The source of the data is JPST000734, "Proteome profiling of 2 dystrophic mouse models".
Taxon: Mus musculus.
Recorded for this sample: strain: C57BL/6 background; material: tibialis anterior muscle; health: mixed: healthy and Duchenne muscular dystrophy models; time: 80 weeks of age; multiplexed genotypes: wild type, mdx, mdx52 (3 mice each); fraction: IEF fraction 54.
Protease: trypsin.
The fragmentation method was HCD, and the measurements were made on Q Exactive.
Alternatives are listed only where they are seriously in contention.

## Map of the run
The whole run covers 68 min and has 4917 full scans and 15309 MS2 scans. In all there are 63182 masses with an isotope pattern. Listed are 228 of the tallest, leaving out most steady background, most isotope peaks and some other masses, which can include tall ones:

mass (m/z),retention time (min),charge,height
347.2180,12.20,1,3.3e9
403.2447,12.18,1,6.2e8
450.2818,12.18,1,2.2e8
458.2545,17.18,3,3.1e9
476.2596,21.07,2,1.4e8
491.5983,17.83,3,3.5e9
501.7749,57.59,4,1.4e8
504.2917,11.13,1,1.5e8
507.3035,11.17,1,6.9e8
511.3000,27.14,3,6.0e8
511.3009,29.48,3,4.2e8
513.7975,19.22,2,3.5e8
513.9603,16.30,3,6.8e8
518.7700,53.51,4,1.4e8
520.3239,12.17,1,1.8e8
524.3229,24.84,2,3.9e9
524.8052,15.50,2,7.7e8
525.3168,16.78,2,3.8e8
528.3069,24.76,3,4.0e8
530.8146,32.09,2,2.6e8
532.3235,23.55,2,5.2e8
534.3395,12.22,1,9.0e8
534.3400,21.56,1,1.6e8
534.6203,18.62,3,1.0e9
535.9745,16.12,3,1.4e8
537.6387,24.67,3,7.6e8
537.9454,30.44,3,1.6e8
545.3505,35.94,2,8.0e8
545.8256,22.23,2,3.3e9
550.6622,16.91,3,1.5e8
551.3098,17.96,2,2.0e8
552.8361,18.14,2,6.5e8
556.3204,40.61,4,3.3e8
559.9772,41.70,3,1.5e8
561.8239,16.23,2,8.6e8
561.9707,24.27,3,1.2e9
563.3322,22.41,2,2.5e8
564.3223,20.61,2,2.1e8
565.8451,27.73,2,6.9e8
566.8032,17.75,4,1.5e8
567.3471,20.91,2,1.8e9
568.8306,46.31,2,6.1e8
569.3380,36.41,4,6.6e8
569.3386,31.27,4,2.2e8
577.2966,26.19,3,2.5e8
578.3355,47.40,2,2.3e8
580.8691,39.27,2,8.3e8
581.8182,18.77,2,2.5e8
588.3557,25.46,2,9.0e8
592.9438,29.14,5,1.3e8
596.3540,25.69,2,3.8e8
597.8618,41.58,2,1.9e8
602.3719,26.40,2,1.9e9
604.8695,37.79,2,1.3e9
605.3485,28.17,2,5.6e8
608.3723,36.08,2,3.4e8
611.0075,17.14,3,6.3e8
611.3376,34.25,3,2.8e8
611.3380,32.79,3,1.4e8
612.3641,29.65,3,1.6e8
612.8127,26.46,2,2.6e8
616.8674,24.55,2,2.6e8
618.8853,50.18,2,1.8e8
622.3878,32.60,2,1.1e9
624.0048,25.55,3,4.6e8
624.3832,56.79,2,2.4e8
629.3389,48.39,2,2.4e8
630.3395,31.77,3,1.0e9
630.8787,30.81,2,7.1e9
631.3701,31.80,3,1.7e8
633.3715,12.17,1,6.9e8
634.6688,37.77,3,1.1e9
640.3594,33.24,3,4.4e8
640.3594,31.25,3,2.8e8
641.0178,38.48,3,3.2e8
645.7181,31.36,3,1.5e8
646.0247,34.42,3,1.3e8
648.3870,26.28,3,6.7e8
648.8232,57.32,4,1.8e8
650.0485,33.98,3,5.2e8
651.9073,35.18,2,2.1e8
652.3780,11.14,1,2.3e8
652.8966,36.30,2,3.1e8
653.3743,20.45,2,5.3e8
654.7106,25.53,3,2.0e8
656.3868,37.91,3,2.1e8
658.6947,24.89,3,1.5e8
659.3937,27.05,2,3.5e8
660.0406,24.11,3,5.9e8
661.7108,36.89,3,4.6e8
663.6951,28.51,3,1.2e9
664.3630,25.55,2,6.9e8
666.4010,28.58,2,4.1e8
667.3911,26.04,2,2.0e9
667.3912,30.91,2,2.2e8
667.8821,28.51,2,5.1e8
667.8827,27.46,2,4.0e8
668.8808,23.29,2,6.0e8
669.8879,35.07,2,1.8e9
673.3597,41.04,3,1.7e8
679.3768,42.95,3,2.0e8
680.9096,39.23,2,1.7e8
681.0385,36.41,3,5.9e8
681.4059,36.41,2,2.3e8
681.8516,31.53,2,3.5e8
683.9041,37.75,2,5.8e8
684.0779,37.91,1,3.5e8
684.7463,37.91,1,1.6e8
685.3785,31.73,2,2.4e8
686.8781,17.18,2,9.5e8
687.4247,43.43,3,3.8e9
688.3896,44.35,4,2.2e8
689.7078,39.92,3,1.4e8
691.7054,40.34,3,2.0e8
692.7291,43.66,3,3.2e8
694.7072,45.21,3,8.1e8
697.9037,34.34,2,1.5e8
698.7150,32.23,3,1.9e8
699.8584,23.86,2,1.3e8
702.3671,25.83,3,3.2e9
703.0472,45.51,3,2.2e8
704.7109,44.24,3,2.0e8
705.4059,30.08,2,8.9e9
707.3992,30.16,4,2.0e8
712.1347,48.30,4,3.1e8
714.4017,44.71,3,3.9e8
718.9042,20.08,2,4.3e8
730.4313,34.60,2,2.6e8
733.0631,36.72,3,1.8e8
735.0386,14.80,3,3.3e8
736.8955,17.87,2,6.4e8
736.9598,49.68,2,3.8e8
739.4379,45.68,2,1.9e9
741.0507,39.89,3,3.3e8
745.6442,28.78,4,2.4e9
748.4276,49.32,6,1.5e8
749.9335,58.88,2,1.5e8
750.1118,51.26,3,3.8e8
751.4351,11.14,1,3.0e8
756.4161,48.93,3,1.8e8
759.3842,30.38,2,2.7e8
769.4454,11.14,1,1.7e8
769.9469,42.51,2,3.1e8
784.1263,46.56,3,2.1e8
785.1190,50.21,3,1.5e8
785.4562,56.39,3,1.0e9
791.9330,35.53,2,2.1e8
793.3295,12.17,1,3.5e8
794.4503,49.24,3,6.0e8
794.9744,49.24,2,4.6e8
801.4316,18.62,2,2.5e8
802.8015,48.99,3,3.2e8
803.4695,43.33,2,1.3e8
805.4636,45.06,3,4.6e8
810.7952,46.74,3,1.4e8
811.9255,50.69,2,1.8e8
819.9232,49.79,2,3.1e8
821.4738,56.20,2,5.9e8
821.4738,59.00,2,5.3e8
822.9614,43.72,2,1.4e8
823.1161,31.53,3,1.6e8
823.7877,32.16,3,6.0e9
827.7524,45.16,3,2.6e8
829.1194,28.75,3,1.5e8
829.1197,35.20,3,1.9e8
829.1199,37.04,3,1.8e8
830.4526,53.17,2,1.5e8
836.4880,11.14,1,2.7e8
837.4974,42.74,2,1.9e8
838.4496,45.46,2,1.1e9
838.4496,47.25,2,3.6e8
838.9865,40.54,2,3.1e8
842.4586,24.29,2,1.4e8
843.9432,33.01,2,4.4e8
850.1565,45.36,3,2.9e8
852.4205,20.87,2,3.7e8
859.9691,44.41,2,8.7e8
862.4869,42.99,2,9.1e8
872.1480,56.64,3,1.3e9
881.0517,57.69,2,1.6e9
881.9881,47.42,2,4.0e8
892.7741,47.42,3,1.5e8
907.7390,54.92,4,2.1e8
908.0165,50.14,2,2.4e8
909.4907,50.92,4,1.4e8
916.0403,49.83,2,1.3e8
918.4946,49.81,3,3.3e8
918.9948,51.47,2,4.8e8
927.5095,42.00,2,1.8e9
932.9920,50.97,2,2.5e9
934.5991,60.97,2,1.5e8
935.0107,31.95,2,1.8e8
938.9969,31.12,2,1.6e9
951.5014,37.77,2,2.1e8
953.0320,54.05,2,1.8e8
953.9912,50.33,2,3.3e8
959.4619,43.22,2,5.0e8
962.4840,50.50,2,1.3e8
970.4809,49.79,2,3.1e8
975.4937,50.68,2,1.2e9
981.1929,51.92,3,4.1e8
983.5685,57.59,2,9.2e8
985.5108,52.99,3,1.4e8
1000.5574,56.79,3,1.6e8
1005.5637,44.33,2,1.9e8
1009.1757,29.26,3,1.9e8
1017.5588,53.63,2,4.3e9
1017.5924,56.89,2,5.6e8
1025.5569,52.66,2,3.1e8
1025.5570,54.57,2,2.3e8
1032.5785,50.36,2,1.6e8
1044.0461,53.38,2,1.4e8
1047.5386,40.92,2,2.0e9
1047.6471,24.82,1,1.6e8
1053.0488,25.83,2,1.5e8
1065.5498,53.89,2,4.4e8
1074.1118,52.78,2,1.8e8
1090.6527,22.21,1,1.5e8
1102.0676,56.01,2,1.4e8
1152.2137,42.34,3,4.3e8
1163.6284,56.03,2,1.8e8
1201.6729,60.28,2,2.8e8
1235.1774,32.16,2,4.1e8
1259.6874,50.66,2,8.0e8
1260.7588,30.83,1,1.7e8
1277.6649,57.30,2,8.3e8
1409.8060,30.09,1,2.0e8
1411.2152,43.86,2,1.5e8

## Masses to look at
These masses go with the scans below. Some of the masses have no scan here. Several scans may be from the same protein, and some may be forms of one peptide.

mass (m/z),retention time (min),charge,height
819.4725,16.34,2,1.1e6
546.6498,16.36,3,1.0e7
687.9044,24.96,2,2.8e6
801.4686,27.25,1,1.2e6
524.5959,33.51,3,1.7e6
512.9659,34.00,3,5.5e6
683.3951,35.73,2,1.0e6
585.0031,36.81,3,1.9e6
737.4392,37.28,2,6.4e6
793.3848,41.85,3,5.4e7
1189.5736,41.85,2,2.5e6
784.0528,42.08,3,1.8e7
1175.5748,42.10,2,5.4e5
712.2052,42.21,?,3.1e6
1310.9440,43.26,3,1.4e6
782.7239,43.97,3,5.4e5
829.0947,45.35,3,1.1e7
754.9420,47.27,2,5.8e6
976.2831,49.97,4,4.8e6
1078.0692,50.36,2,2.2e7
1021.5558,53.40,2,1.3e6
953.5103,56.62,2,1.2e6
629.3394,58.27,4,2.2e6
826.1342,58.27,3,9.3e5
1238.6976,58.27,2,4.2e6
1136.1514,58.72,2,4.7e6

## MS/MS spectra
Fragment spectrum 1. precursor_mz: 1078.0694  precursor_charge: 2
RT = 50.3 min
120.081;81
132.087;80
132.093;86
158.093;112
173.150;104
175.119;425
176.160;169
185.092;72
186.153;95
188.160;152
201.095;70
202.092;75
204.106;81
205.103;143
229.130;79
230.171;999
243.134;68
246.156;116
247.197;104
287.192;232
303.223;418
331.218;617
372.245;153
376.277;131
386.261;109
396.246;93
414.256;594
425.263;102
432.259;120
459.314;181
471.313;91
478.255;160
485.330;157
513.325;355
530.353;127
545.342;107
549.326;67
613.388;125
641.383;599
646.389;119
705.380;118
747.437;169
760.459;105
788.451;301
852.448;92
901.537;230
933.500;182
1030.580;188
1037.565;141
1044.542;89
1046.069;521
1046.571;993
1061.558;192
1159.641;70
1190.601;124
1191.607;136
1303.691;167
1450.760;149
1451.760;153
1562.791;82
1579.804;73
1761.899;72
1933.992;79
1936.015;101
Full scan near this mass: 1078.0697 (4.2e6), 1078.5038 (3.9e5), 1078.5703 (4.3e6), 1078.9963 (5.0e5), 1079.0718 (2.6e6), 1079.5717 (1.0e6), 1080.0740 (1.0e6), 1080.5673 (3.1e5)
Labelled peaks: 230.17 is cleaved tag, 1046.57 is parent-CH4SO++ M+1, 331.22 is b1, 641.38 is b4-CH4SO, 414.26 is b2-CH4SO, 1046.07 is parent-CH4SO++, 175.12 is y1, 303.22 is a1, 513.33 is b3-CH4SO, 788.45 is b5-CH4SO, 901.54 is b6-CH4SO, 1061.56 is y10, 1030.58 is b7-CH4SO, 933.50 is y9, 747.44 is y7, 1303.69 is y12, 478.26 is b2, 1451.76 is y13 M+1, 1450.76 is y13, 1191.61 is y11 M+1, 1190.60 is y11, 432.26 is y4, 646.39 is y6, 705.38 is b4, 246.16 is y2, 158.09 is y1-NH3, 545.34 is y5, 852.45 is b5, 1044.54 is y10-NH3, 120.08 is Imm-F, 229.13 is y2-NH3, 549.33 is a3
Ranking: {"(tmt)-TM(ox)VQFLEQGETTLSVAR": 0.99}

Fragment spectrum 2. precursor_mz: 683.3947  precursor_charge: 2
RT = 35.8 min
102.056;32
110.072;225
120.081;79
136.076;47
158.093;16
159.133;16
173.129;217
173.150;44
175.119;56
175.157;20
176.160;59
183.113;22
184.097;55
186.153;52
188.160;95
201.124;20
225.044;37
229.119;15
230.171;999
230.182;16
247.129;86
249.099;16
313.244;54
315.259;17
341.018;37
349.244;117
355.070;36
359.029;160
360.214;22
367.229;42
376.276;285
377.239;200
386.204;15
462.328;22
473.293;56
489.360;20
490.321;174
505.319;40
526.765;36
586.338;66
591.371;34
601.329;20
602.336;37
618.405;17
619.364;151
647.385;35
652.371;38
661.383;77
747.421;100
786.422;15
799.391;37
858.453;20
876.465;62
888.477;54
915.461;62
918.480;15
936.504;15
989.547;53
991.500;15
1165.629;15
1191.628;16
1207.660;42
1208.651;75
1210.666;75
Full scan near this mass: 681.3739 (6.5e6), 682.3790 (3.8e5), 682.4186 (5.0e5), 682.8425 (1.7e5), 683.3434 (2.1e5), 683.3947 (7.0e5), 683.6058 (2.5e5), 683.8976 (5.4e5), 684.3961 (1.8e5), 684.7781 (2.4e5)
Labelled peaks: 230.17 is cleaved tag, 376.28 is y1, 377.24 is b1, 490.32 is b2, 619.36 is b3, 349.24 is a1, 747.42 is y4, 120.08 is Imm-F, 876.47 is y5, 989.55 is y6, 505.32 is y2, 591.37 is a3, 102.06 is Imm-E, 462.33 is a2, 858.45 is y5-H2O
Ranking: {"(tmt)-FIENQEK(tmt)": 0.55}

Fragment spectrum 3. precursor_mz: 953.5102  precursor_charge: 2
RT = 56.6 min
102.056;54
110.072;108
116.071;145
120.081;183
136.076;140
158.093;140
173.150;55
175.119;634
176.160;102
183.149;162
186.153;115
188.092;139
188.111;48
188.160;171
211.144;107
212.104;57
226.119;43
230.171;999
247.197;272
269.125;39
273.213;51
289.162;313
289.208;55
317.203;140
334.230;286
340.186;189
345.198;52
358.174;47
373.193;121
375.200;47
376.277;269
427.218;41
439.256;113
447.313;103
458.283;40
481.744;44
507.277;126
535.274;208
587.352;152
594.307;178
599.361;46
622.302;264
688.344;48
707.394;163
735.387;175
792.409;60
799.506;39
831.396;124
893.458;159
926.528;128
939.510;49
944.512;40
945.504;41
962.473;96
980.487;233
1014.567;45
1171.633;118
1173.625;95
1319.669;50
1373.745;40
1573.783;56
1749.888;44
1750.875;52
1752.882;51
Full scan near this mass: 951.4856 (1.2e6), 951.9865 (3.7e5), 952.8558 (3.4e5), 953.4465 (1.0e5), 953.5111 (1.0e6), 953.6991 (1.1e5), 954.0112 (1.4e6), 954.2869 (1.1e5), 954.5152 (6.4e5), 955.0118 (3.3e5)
Labelled peaks: 230.17 is cleaved tag, 175.12 is y1, 622.30 is b3, 980.49 is b7, 535.27 is b2, 340.19 is int. PLE, 594.31 is a3, 735.39 is b4, 707.39 is a4, 893.46 is b6, 587.35 is y5, 158.09 is y1-NH3, 317.20 is b1, 926.53 is y8, 1171.63 is y11, 439.26 is int. PLEV, 962.47 is b7-H2O, 792.41 is b5, 289.21 is a1, 102.06 is Imm-E, 1319.67 is b10, 375.20 is y3, 358.17 is y3-NH3, 427.22 is int. SPLE, 944.51 is parent-H2O++
Ranking: {"(tmt)-SW(diox)SLGTSPLEVLAER": 0.90}

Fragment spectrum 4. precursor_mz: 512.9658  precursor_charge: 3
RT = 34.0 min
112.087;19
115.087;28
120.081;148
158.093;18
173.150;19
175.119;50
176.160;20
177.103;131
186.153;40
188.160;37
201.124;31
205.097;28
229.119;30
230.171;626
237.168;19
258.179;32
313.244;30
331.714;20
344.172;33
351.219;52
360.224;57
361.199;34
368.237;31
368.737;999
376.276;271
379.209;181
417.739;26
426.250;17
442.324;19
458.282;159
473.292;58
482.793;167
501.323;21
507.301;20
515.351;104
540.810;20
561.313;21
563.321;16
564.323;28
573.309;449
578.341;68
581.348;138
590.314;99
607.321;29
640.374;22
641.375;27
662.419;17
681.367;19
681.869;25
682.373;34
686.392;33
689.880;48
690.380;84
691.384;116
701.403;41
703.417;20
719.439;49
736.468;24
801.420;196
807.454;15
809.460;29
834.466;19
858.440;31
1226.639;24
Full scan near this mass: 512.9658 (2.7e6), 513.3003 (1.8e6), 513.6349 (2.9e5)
Labelled peaks: 368.74 is y4++, 230.17 is cleaved tag, 573.31 is b2, 376.28 is y1, 801.42 is b4, 482.79 is y6++, 458.28 is b1, 120.08 is Imm-F, 177.10 is int. GF-CO, 515.35 is y2-NH3, 360.22 is y4-NH3++, 719.44 is y4-NH3, 361.20 is int. GFR, 686.39 is b3, 258.18 is y2-NH3++, 201.12 is int. DL-CO, 858.44 is b5, 229.12 is int. DL, 205.10 is int. GF, 417.74 is y5-NH3++, 736.47 is y4, 331.71 is y3-NH3++, 834.47 is y5-NH3, 112.09 is Imm-R-NH3, 426.25 is y5++, 662.42 is y3-NH3
Ranking: {"(tmt)-K(succ)DLDGFRK(tmt)": 0.90}

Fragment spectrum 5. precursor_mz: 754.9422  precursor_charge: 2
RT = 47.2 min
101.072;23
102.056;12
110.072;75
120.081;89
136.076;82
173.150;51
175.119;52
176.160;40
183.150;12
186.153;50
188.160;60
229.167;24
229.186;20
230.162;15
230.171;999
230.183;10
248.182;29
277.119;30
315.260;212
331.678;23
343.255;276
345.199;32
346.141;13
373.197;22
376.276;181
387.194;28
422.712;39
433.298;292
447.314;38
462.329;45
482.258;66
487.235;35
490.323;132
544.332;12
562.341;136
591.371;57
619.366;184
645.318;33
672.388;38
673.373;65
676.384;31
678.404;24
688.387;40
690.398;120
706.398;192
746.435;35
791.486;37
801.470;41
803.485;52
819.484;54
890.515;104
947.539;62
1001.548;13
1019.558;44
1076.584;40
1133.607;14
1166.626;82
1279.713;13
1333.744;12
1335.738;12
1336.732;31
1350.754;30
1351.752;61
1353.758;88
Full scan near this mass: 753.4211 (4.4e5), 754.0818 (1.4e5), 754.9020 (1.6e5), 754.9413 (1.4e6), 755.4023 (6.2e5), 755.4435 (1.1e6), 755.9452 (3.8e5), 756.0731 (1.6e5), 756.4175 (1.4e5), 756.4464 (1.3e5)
Labelled peaks: 230.17 is cleaved tag, 433.30 is y2, 343.26 is b1, 315.26 is a1, 706.40 is b4, 619.37 is b3, 376.28 is y1, 562.34 is y3, 490.32 is b2, 690.40 is y4, 890.52 is y6, 120.08 is Imm-F, 1166.63 is y8, 673.37 is y4-NH3, 947.54 is b6, 591.37 is a3, 819.48 is b5, 803.49 is y5, 462.33 is a2, 1019.56 is y7, 801.47 is b5-H2O, 688.39 is b4-H2O, 1076.58 is b7, 672.39 is y4-H2O, 791.49 is a5, 277.12 is int. FE, 678.40 is a4, 101.07 is Imm-Q, 1133.61 is b8, 1001.55 is y7-H2O, 544.33 is y3-H2O, 102.06 is Imm-E
Ranking: {"(tmt)-LFESIQEGK(tmt)": 0.99}

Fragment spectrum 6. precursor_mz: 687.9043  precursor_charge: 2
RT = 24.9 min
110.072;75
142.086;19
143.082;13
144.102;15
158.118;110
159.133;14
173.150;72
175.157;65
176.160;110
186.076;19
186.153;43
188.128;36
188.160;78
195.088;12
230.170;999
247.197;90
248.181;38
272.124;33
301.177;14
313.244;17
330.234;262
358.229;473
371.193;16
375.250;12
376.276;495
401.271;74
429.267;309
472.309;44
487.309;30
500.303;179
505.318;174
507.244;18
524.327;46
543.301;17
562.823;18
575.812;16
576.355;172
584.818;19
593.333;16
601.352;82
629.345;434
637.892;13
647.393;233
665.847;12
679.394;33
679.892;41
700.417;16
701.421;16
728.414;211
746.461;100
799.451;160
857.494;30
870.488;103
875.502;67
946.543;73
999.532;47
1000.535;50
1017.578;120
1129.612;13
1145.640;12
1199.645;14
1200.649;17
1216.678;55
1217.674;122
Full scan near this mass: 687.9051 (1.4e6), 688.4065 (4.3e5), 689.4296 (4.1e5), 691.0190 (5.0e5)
Labelled peaks: 230.17 is cleaved tag, 376.28 is y1, 358.23 is b1, 629.35 is b4, 429.27 is b2, 330.23 is a1, 647.39 is y4, 728.41 is b5, 500.30 is b3, 505.32 is y2, 576.36 is y3, 799.45 is b6, 1017.58 is y8, 870.49 is b7, 746.46 is y5, 601.35 is a4, 401.27 is a2, 946.54 is y7, 875.50 is y6, 1000.54 is b8 M+1, 999.53 is b8, 472.31 is a3, 679.89 is parent-NH3++ M+1, 679.39 is parent-NH3++, 272.12 is int. AAE, 487.31 is y2-H2O, 857.49 is y6-H2O, 371.19 is int. AAEV, 700.42 is a5, 143.08 is int. AA
Ranking: {"(tmt)-QAAEVAAEK(tmt)": 0.99}

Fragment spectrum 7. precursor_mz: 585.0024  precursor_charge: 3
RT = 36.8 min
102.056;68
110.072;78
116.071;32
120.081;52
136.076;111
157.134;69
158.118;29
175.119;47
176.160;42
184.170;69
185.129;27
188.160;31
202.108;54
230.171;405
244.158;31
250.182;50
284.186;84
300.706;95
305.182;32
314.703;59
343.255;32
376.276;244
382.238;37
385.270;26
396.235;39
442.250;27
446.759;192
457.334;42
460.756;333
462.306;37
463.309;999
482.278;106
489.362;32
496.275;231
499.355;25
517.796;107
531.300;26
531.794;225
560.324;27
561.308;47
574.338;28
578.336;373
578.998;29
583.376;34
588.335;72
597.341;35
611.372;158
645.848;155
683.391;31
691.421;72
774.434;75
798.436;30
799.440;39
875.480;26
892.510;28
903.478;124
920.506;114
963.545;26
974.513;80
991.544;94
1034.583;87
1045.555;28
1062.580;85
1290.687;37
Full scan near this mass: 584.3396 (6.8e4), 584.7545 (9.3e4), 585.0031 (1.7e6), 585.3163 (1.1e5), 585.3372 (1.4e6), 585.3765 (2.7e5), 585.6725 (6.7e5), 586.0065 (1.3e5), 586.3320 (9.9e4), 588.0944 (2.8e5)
Labelled peaks: 463.31 is y2, 230.17 is cleaved tag, 578.34 is y3, 460.76 is b5++, 376.28 is y1, 496.28 is b6++, 531.79 is b7++, 611.37 is b3-NH3, 645.85 is b9++, 903.48 is b5-NH3, 920.51 is b5, 136.08 is Imm-Y, 991.54 is b6, 1034.58 is a7, 1062.58 is b7, 974.51 is b6-NH3, 774.43 is b4-NH3, 588.34 is b8++, 691.42 is y4, 157.13 is int. AL-CO, 102.06 is Imm-E, 314.70 is b3++, 250.18 is b2++, 561.31 is y3-NH3, 396.24 is b4++, 1290.69 is b9, 343.26 is b1, 579.00 is parent-H2O+++, 892.51 is a5, 1045.56 is b7-NH3, 560.32 is y3-H2O, 185.13 is int. AL, 963.55 is a6, 499.36 is b2
Ranking: {"(tmt)-LREYEAALN(deam)SK(tmt)": 0.99}

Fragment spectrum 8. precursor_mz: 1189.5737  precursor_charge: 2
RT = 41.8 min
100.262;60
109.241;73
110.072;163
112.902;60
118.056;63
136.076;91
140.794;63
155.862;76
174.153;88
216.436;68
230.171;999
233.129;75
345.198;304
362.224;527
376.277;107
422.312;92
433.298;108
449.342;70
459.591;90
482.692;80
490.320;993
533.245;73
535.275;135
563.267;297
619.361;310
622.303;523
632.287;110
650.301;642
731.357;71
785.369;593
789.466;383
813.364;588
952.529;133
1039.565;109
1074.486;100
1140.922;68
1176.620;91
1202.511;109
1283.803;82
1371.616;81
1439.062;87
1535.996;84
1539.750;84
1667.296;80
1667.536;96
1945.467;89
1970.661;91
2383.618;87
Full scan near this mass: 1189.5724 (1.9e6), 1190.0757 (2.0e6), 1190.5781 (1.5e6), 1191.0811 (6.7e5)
Labelled peaks: 230.17 is cleaved tag, 490.32 is y3, 650.30 is b3, 785.37 is a4, 813.36 is b4, 622.30 is a3, 789.47 is y6, 619.36 is y4, 345.20 is b1, 563.27 is b2, 110.07 is Imm-H, 535.28 is a2, 952.53 is y7, 632.29 is b3-H2O, 1202.51 is b7, 1039.57 is y8, 433.30 is y2, 376.28 is y1, 136.08 is Imm-Y, 1176.62 is y9
Ranking: {"(tmt)-DW(diox)SYPYEHSYGLEGGK(tmt)": 0.90}

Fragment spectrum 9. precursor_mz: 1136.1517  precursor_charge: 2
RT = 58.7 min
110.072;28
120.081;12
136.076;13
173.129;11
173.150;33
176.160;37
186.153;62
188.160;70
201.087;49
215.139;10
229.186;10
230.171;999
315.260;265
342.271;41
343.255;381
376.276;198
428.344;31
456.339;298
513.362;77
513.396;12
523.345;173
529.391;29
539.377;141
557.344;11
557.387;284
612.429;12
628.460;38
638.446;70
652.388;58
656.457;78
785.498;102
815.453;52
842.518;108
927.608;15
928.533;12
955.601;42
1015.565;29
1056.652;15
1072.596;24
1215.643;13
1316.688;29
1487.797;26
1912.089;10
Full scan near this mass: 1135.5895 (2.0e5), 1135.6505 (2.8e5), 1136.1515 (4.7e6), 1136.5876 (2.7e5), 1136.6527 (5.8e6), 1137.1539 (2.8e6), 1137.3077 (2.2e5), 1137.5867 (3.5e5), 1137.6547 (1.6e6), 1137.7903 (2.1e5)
Labelled peaks: 230.17 is cleaved tag, 343.26 is b1, 456.34 is b2, 557.39 is b3, 315.26 is a1, 376.28 is y1, 523.35 is y2, 539.38 is b3-H2O, 842.52 is b6, 785.50 is b5, 656.46 is b4, 638.45 is b4-H2O, 652.39 is y3, 815.45 is y4, 201.09 is int. E(me)G, 955.60 is b7, 628.46 is a4, 428.34 is a2, 529.39 is a3, 1015.57 is y6, 1316.69 is y9, 1072.60 is y7, 927.61 is a7, 1056.65 is b8, 136.08 is Imm-Y, 1215.64 is y8, 928.53 is y5, 120.08 is Imm-F, 215.14 is int. LT
Ranking: {"(tmt)-ILTVEGLTE(me)GSLYEFK(tmt)": 0.90}

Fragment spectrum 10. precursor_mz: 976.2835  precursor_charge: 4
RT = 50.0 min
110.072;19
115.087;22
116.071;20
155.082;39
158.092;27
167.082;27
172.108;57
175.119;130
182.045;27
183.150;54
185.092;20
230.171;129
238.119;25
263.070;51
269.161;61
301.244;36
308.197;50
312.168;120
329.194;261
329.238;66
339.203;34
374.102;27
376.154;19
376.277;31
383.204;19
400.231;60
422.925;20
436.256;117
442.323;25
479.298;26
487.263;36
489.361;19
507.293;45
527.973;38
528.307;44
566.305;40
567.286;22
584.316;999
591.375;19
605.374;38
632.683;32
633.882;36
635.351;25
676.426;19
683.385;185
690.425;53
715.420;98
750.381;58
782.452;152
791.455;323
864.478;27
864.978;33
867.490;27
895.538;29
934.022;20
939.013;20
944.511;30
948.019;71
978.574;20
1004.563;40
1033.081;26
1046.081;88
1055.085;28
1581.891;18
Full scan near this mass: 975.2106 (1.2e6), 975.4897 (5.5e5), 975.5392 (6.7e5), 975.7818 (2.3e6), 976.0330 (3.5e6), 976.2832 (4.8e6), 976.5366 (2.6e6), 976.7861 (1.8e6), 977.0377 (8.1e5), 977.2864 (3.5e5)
Labelled peaks: 584.32 is y6, 791.46 is b11++, 329.19 is y3, 683.39 is y7, 782.45 is y8, 175.12 is y1, 230.17 is cleaved tag, 312.17 is y3-NH3, 436.26 is int. PPIQ, 715.42 is b5, 1046.08 is b16-H2O++, 948.02 is b14++, 329.24 is b1, 400.23 is y4, 690.43 is b9++, 263.07 is int. DM(ox), 308.20 is int. PPI, 507.29 is int. PPIQA, 528.31 is b11+++ M+1, 566.31 is y6-H2O, 1004.56 is b15++, 155.08 is int. PG, 527.97 is b11+++, 605.37 is b7++, 487.26 is y5, 301.24 is a1, 633.88 is b8++, 339.20 is int. PIQ, 895.54 is y9, 1055.09 is b16++, 167.08 is int. PS-H2O, 158.09 is y1-NH3, 635.35 is int. PPIQAQ, 442.32 is b2, 567.29 is y6-NH3, 185.09 is int. PS, 978.57 is y10-CH4SO, 939.01 is b14-H2O++, 422.93 is b8+++, 376.15 is int. DM(ox)I, 383.20 is y4-NH3, 110.07 is Imm-H, 1581.89 is b11
Ranking: {"(tmt)-VLSAN(deam)K(tmt)HGLSDPSEITPPIQAQDM(ox)IVVPSAPGR selected as M+2": 0.90}

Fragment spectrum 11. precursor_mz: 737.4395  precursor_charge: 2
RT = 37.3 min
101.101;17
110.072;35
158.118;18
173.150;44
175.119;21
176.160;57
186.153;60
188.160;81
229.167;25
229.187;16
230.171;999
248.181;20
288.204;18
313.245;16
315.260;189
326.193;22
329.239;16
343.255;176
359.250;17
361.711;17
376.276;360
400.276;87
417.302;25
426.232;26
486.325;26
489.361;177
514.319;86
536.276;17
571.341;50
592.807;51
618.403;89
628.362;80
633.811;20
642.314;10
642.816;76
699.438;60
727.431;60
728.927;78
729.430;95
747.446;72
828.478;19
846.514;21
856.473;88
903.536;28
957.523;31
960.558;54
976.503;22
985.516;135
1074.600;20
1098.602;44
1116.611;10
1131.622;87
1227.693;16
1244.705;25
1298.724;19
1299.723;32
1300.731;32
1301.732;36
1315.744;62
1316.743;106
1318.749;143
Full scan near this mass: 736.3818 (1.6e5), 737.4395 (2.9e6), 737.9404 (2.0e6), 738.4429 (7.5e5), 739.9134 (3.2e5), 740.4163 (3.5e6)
Labelled peaks: 230.17 is cleaved tag, 376.28 is y1, 315.26 is a1, 489.36 is y2, 343.26 is b1, 985.52 is b8, 729.43 is y4-H2O, 618.40 is y3, 856.47 is b7, 1131.62 is y9, 400.28 is b2, 514.32 is b3, 628.36 is b5, 728.93 is parent-NH3++, 747.45 is y4, 699.44 is a6, 727.43 is b6, 960.56 is y7, 571.34 is b4, 1098.60 is b9, 957.52 is a8, 903.54 is y6, 486.33 is a3, 846.51 is y5, 1074.60 is y8, 828.48 is a7, 359.25 is y1-NH3
Ranking: {"(tmt)-IGNGGVEEIK(tmt)": 0.99}

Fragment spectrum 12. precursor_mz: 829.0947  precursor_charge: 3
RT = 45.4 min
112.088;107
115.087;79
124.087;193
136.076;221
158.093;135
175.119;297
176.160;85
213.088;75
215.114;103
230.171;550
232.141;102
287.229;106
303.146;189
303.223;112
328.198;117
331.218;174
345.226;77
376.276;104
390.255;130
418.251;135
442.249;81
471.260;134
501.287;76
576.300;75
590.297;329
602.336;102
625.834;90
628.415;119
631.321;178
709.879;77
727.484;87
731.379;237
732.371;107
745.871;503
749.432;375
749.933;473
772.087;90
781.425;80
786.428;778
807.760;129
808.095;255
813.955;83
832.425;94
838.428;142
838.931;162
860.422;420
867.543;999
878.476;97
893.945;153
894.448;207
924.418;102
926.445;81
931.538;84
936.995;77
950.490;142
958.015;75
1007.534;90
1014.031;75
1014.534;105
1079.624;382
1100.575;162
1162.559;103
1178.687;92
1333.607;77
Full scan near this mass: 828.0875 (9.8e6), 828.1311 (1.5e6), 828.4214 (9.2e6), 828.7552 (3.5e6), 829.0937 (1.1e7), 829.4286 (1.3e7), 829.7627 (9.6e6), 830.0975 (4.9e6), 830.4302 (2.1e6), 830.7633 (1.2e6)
Labelled peaks: 867.54 is y9-CH4SO, 230.17 is cleaved tag, 749.93 is y14-CH4SO++ M+1, 860.42 is b6-CH4SO, 1079.62 is y11-CH4SO, 749.43 is y14-CH4SO++, 175.12 is y1, 808.10 is parent-CH4SO+++ M+1, 731.38 is b5-CH4SO, 136.08 is Imm-Y, 331.22 is b1, 158.09 is y1-NH3, 418.25 is b2, 390.26 is a2, 807.76 is parent-CH4SO+++, 628.42 is y6, 328.20 is y3-NH3, 303.22 is a1, 112.09 is Imm-R-NH3, 215.11 is y2-NH3, 924.42 is b6, 232.14 is y2, 602.34 is b4-CH4SO, 1178.69 is y12-CH4SO, 727.48 is y7, 931.54 is y9, 781.43 is y14++, 345.23 is y3, 501.29 is b3-CH4SO
Ranking: {"(tmt)-TSM(ox)TEEYRVPDGM(ox)VGLIIGR": 0.90}

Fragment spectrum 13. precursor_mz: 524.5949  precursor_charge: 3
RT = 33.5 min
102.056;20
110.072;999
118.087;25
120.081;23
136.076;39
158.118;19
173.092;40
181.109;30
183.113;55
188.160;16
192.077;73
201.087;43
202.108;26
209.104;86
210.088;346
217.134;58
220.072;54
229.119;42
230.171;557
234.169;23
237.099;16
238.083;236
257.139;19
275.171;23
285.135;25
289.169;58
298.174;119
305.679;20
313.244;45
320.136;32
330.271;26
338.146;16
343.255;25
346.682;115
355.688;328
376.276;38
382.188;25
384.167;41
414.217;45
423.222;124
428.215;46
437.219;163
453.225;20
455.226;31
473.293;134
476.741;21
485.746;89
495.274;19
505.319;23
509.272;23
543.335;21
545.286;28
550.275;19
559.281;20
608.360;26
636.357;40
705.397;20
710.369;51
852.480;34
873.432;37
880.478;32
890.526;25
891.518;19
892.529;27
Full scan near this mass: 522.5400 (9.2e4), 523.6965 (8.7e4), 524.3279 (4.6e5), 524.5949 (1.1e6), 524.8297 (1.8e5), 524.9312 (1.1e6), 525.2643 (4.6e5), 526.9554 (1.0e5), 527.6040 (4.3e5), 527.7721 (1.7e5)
Labelled peaks: 110.07 is Imm-H, 230.17 is cleaved tag, 355.69 is b3++, 437.22 is b4++, 298.17 is b2++, 346.68 is b3-H2O++, 485.75 is b5++, 209.10 is int. HA, 289.17 is b2-H2O++, 710.37 is b3, 428.22 is b4-H2O++, 201.09 is int. AE, 229.12 is y2-H2O, 173.09 is int. AE-CO, 136.08 is Imm-Y, 873.43 is b4, 320.14 is int. HAE-H2O, 455.23 is y4, 181.11 is int. HA-CO, 382.19 is int. PFH, 285.14 is int. FH, 118.09 is y1, 120.08 is Imm-F, 476.74 is b5-H2O++, 453.23 is int. PFHA, 102.06 is Imm-E, 559.28 is b6++, 257.14 is int. FH-CO, 550.28 is b6-H2O++, 338.15 is int. HAE
Ranking: {"(tmt)-HK(succ)DYPFHAEV": 0.85}

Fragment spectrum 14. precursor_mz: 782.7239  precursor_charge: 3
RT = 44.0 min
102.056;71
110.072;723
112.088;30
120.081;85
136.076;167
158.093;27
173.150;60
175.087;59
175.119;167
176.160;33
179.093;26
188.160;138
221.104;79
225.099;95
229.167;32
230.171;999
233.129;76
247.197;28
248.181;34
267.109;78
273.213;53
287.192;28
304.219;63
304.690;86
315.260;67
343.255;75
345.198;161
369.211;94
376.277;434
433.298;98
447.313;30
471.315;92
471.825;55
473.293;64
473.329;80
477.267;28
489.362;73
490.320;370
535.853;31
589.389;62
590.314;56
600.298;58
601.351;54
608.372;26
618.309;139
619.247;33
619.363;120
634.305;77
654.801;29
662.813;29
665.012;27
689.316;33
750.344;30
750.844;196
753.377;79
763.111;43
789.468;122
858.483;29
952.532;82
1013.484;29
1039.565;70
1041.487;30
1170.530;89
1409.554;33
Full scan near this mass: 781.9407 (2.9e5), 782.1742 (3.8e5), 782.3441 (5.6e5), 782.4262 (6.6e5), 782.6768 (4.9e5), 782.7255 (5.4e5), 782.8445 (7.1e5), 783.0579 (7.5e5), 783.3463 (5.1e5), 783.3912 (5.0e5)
Against scan 8, the neutral mass is about 31.98 Da lighter. Shared peaks include scan 8's b1, y1, y2, y3, y4, y6, y7 and y8. Moved by the same mass: that scan's b3 to 618.31, b7 to 1170.53.
Labelled peaks: 230.17 is cleaved tag, 110.07 is Imm-H, 376.28 is y1, 490.32 is y3, 136.08 is Imm-Y, 345.20 is b1, 618.31 is b3, 789.47 is y6, 619.36 is y4, 433.30 is y2, 225.10 is int. HS, 1170.53 is b7, 952.53 is y7, 267.11 is int. EH, 102.06 is Imm-E, 1039.57 is y8, 473.29 is y3-NH3, 600.30 is b3-H2O, 590.31 is a3, 601.35 is y4-H2O, 1041.49 is b6
Ranking: {"(tmt)-DWSYPYEHSYGLEGGK(tmt)": 0.99}

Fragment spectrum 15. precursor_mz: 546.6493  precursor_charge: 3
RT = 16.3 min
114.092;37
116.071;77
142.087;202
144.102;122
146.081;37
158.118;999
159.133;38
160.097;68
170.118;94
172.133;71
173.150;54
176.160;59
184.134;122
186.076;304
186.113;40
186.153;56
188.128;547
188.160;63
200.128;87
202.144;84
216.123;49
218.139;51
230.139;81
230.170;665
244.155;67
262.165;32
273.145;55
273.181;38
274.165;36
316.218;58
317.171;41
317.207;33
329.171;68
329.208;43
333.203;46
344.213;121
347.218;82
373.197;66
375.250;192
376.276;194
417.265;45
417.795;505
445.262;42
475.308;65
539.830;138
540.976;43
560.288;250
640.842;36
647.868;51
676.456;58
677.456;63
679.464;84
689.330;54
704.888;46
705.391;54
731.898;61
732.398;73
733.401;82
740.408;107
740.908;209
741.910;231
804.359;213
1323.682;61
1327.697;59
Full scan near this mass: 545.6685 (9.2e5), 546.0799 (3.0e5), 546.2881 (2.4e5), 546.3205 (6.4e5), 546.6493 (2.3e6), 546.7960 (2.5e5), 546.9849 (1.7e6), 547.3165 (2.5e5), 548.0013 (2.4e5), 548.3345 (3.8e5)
Labelled peaks: 230.17 is cleaved tag, 417.80 is y3++, 560.29 is b3, 804.36 is b5, 376.28 is y1, 539.83 is y5++, 344.21 is b1, 475.31 is y4++, 316.22 is a1, 689.33 is b4, 647.87 is y7++, 417.27 is a2, 540.98 is parent-NH3+++, 445.26 is b2
Ranking: {"(tmt)-NTDEDTK(tmt)K(tmt)": 0.99}

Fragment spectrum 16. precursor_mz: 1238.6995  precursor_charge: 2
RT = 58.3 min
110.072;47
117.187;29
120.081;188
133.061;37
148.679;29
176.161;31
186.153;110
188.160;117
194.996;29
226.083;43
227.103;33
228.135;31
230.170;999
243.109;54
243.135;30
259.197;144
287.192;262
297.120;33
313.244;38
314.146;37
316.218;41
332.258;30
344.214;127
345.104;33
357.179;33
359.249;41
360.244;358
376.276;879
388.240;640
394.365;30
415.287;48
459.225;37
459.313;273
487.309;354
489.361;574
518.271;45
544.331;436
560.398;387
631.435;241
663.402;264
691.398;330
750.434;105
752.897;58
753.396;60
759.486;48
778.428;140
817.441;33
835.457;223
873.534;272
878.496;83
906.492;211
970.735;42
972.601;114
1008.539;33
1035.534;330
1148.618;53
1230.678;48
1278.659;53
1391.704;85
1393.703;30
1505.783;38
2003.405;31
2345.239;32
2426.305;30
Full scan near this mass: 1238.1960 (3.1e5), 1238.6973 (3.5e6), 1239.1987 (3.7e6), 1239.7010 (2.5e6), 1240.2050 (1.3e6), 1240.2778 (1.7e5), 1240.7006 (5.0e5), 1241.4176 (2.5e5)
Labelled peaks: 230.17 is cleaved tag, 376.28 is y1, 388.24 is b2, 489.36 is y2, 544.33 is b4, 560.40 is y3, 360.24 is a2, 487.31 is b3, 691.40 is b5, 1035.53 is b9, 459.31 is a3, 873.53 is y6, 663.40 is a5, 287.19 is b1, 631.44 is y4, 835.46 is b7, 906.49 is b8, 120.08 is Imm-F, 259.20 is a1, 778.43 is b6, 972.60 is y7, 750.43 is a6, 1391.70 is b12, 878.50 is a8, 243.11 is int. NQ, 1148.62 is b10, 359.25 is y1-NH3, 314.15 is int. NQA, 817.44 is b7-H2O, 357.18 is int. LEN, 228.14 is int. NL, 243.14 is int. EL
Ranking: {"(tmt)-GTVGFSGAELENLVNQAALK(tmt)": 0.99}

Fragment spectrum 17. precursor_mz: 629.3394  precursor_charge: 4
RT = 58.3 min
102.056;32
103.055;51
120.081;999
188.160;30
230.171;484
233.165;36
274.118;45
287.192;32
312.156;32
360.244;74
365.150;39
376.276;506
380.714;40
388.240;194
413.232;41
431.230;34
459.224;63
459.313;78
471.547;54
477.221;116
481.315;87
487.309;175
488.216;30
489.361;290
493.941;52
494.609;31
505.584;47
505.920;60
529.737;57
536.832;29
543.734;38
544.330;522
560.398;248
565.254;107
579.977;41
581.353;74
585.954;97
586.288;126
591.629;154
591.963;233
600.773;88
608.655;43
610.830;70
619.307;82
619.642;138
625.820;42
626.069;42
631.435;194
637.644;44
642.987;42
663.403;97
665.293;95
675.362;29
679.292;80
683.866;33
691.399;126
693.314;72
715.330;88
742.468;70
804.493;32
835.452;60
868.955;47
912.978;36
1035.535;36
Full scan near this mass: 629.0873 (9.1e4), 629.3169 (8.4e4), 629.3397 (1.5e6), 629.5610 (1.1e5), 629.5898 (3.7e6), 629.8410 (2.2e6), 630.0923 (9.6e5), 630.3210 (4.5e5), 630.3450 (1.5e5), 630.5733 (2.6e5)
Against scan 16, the neutral mass is about 37.94 Da heavier. Shared peaks include that scan's b4, b5, b7, b9, y1, y2, y3 and y4.
Labelled peaks: 120.08 is Imm-F, 544.33 is b4, 376.28 is y1, 230.17 is cleaved tag, 489.36 is y2, 560.40 is y3, 388.24 is b2, 631.44 is y4, 487.31 is b3, 691.40 is b5, 663.40 is a5, 459.31 is a3, 360.24 is a2, 742.47 is y5-NH3, 835.45 is b7, 868.96 is y14++, 1035.54 is b9, 683.87 is y10++, 287.19 is b1, 102.06 is Imm-E
Ranking: {"(tmt)-GTVGFSGAELENLVNQAALK(tmt), carrying a calcium ion in place of two protons (+37.947 Da) at an undetermined site": 0.90}

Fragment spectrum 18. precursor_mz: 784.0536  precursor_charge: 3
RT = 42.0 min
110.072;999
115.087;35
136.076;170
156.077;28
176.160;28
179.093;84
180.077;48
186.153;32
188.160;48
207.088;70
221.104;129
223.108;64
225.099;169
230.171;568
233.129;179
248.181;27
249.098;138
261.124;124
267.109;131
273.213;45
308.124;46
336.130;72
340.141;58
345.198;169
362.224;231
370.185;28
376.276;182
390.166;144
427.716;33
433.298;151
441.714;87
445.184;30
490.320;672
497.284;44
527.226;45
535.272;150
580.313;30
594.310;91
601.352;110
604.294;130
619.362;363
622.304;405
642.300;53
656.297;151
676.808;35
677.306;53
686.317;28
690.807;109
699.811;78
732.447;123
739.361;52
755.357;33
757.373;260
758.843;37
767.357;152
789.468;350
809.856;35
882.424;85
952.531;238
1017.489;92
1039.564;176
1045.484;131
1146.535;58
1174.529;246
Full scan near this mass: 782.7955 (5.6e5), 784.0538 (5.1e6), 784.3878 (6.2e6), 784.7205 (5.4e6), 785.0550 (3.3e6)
Relative to scan 14, this peptide measures about 3.99 Da heavier. Recurring here: that scan's b1, y1, y2, y3, y4, y6, y7 and y8. Moved by the same mass: scan 14's b3 to 622.30, b6 to 1045.48, b7 to 1174.53.
Labelled peaks: 110.07 is Imm-H, 490.32 is y3, 230.17 is cleaved tag, 622.30 is b3, 619.36 is y4, 789.47 is y6, 1174.53 is b7, 952.53 is y7, 376.28 is y1, 233.13 is int. YP-CO, 1039.56 is y8, 136.08 is Imm-Y, 345.20 is b1, 225.10 is int. HS, 767.36 is b4-H2O, 656.30 is b8++, 433.30 is y2, 535.27 is b2, 390.17 is int. PYE, 249.10 is int. EH-H2O, 1045.48 is b6, 267.11 is int. EH, 604.29 is b3-H2O, 261.12 is int. YP, 732.45 is y5, 601.35 is y4-H2O, 690.81 is b9-H2O++, 1017.49 is a6, 594.31 is a3, 882.42 is b5, 699.81 is b9++, 207.09 is int. HS-H2O, 1146.54 is a7, 308.12 is int. SYG, 527.23 is int. PYEH, 809.86 is b11++, 445.18 is int. HSYG
Ranking: {"(tmt)-DW(kyn)SYPYEHSYGLEGGK(tmt)": 0.90}

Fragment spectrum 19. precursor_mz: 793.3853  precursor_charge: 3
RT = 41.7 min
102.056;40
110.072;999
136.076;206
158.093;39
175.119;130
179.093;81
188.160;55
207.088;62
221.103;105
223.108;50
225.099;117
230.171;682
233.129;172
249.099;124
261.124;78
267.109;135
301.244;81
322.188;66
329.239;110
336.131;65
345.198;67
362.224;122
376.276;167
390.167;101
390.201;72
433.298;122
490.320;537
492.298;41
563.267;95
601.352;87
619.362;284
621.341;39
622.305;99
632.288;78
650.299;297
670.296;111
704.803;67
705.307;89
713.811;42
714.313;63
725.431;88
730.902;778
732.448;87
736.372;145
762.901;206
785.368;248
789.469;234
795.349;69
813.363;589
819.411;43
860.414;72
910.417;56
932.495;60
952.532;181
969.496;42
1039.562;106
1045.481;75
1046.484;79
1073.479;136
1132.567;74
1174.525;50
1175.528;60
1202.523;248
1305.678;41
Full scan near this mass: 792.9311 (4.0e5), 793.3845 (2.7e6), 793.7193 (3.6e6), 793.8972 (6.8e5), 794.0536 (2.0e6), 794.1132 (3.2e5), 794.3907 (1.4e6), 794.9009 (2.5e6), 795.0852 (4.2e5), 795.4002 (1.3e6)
Same neutral mass as scan 8, in a different charge state and at about the same time. The peaks in common include that scan's b7, y1, y2, y3, y4, y6, y7 and y8.
Labelled peaks: 110.07 is Imm-H, 230.17 is cleaved tag, 813.36 is b4, 490.32 is y3, 650.30 is b3, 619.36 is y4, 785.37 is a4, 1202.52 is b7, 789.47 is y6, 136.08 is Imm-Y, 952.53 is y7, 233.13 is int. YP-CO, 376.28 is y1, 1073.48 is b6, 267.11 is int. EH, 249.10 is int. EH-H2O, 433.30 is y2, 225.10 is int. HS, 670.30 is b8++, 1039.56 is y8, 390.17 is int. PYE, 622.31 is a3, 563.27 is b2, 705.31 is b9-H2O++ M+1, 601.35 is y4-H2O, 732.45 is y5, 1046.48 is a6 M+1, 632.29 is b3-H2O, 261.12 is int. YP, 1045.48 is a6, 795.35 is b10++, 704.80 is b9-H2O++, 345.20 is b1, 714.31 is b9++ M+1, 207.09 is int. HS-H2O, 1175.53 is a7 M+1, 910.42 is b5, 1174.53 is a7, 713.81 is b9++, 102.06 is Imm-E
Ranking: {"(tmt)-DW(diox)SYPYEHSYGLEGGK(tmt)": 0.90}

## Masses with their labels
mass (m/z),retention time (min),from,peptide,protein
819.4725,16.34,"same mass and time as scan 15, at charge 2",(tmt)-NTDEDTK(tmt)K(tmt),Ugp2
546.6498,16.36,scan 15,(tmt)-NTDEDTK(tmt)K(tmt),Ugp2
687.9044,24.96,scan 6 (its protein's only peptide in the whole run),(tmt)-QAAEVAAEK(tmt),Rbm22 (rests on one peptide)
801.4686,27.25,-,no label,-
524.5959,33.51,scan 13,(tmt)-HK(succ)DYPFHAEV,Akr1b1
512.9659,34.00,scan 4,(tmt)-K(succ)DLDGFRK(tmt),Ugp2
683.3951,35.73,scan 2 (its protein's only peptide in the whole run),(tmt)-FIENQEK(tmt) (uncertain),"Brd10, if the peptide is right (rests on one peptide)"
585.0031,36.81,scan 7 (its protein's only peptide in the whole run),(tmt)-LREYEAALN(deam)SK(tmt),Lmnb1 (rests on one peptide)
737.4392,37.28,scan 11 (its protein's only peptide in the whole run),(tmt)-IGNGGVEEIK(tmt),Stk38l (rests on one peptide)
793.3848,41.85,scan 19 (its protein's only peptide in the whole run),(tmt)-DW(diox)SYPYEHSYGLEGGK(tmt),Atl2 (rests on one peptide)
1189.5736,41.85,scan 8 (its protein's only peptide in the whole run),(tmt)-DW(diox)SYPYEHSYGLEGGK(tmt),Atl2 (rests on one peptide)
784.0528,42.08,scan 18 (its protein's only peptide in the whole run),(tmt)-DW(kyn)SYPYEHSYGLEGGK(tmt),Atl2 (rests on one peptide)
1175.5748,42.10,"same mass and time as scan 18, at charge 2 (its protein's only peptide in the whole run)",(tmt)-DW(kyn)SYPYEHSYGLEGGK(tmt),Atl2 (rests on one peptide)
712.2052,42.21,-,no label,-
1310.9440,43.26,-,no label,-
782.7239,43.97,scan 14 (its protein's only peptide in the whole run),(tmt)-DWSYPYEHSYGLEGGK(tmt),Atl2 (rests on one peptide)
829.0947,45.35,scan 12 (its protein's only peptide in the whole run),(tmt)-TSM(ox)TEEYRVPDGM(ox)VGLIIGR,Khsrp (rests on one peptide)
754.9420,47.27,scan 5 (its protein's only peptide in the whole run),(tmt)-LFESIQEGK(tmt),Mknk2 (or a close relative) (rests on one peptide)
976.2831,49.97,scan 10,(tmt)-VLSAN(deam)K(tmt)HGLSDPSEITPPIQAQDM(ox)IVVPSAPGR selected as M+2,Myom2
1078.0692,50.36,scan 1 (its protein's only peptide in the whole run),(tmt)-TM(ox)VQFLEQGETTLSVAR,Fahd2a (rests on one peptide)
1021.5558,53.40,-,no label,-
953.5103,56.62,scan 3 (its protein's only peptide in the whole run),(tmt)-SW(diox)SLGTSPLEVLAER,Mical3 (rests on one peptide)
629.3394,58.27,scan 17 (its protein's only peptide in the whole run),"(tmt)-GTVGFSGAELENLVNQAALK(tmt) and a calcium ion in place of two protons (+37.947 Da), position not fixed by the fragments",Yme1l1 (rests on one peptide)
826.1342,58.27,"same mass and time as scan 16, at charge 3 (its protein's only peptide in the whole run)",(tmt)-GTVGFSGAELENLVNQAALK(tmt),Yme1l1 (rests on one peptide)
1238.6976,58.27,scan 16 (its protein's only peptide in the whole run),(tmt)-GTVGFSGAELENLVNQAALK(tmt),Yme1l1 (rests on one peptide)
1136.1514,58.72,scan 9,(tmt)-ILTVEGLTE(me)GSLYEFK(tmt),Myom2

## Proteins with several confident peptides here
- Scans 4 and 15: 2 peptides of UTP--glucose-1-phosphate uridylyltransferase (Ugp2, Q91ZJ5). These scans cover residues 53-60 and 166-173 of its 508 residues.
- Scans 9 and 10: 2 peptides of Myomesin 2 (Myom2, Q14BI5). These scans cover residues 585-617 and 769-784 of its 1463 residues.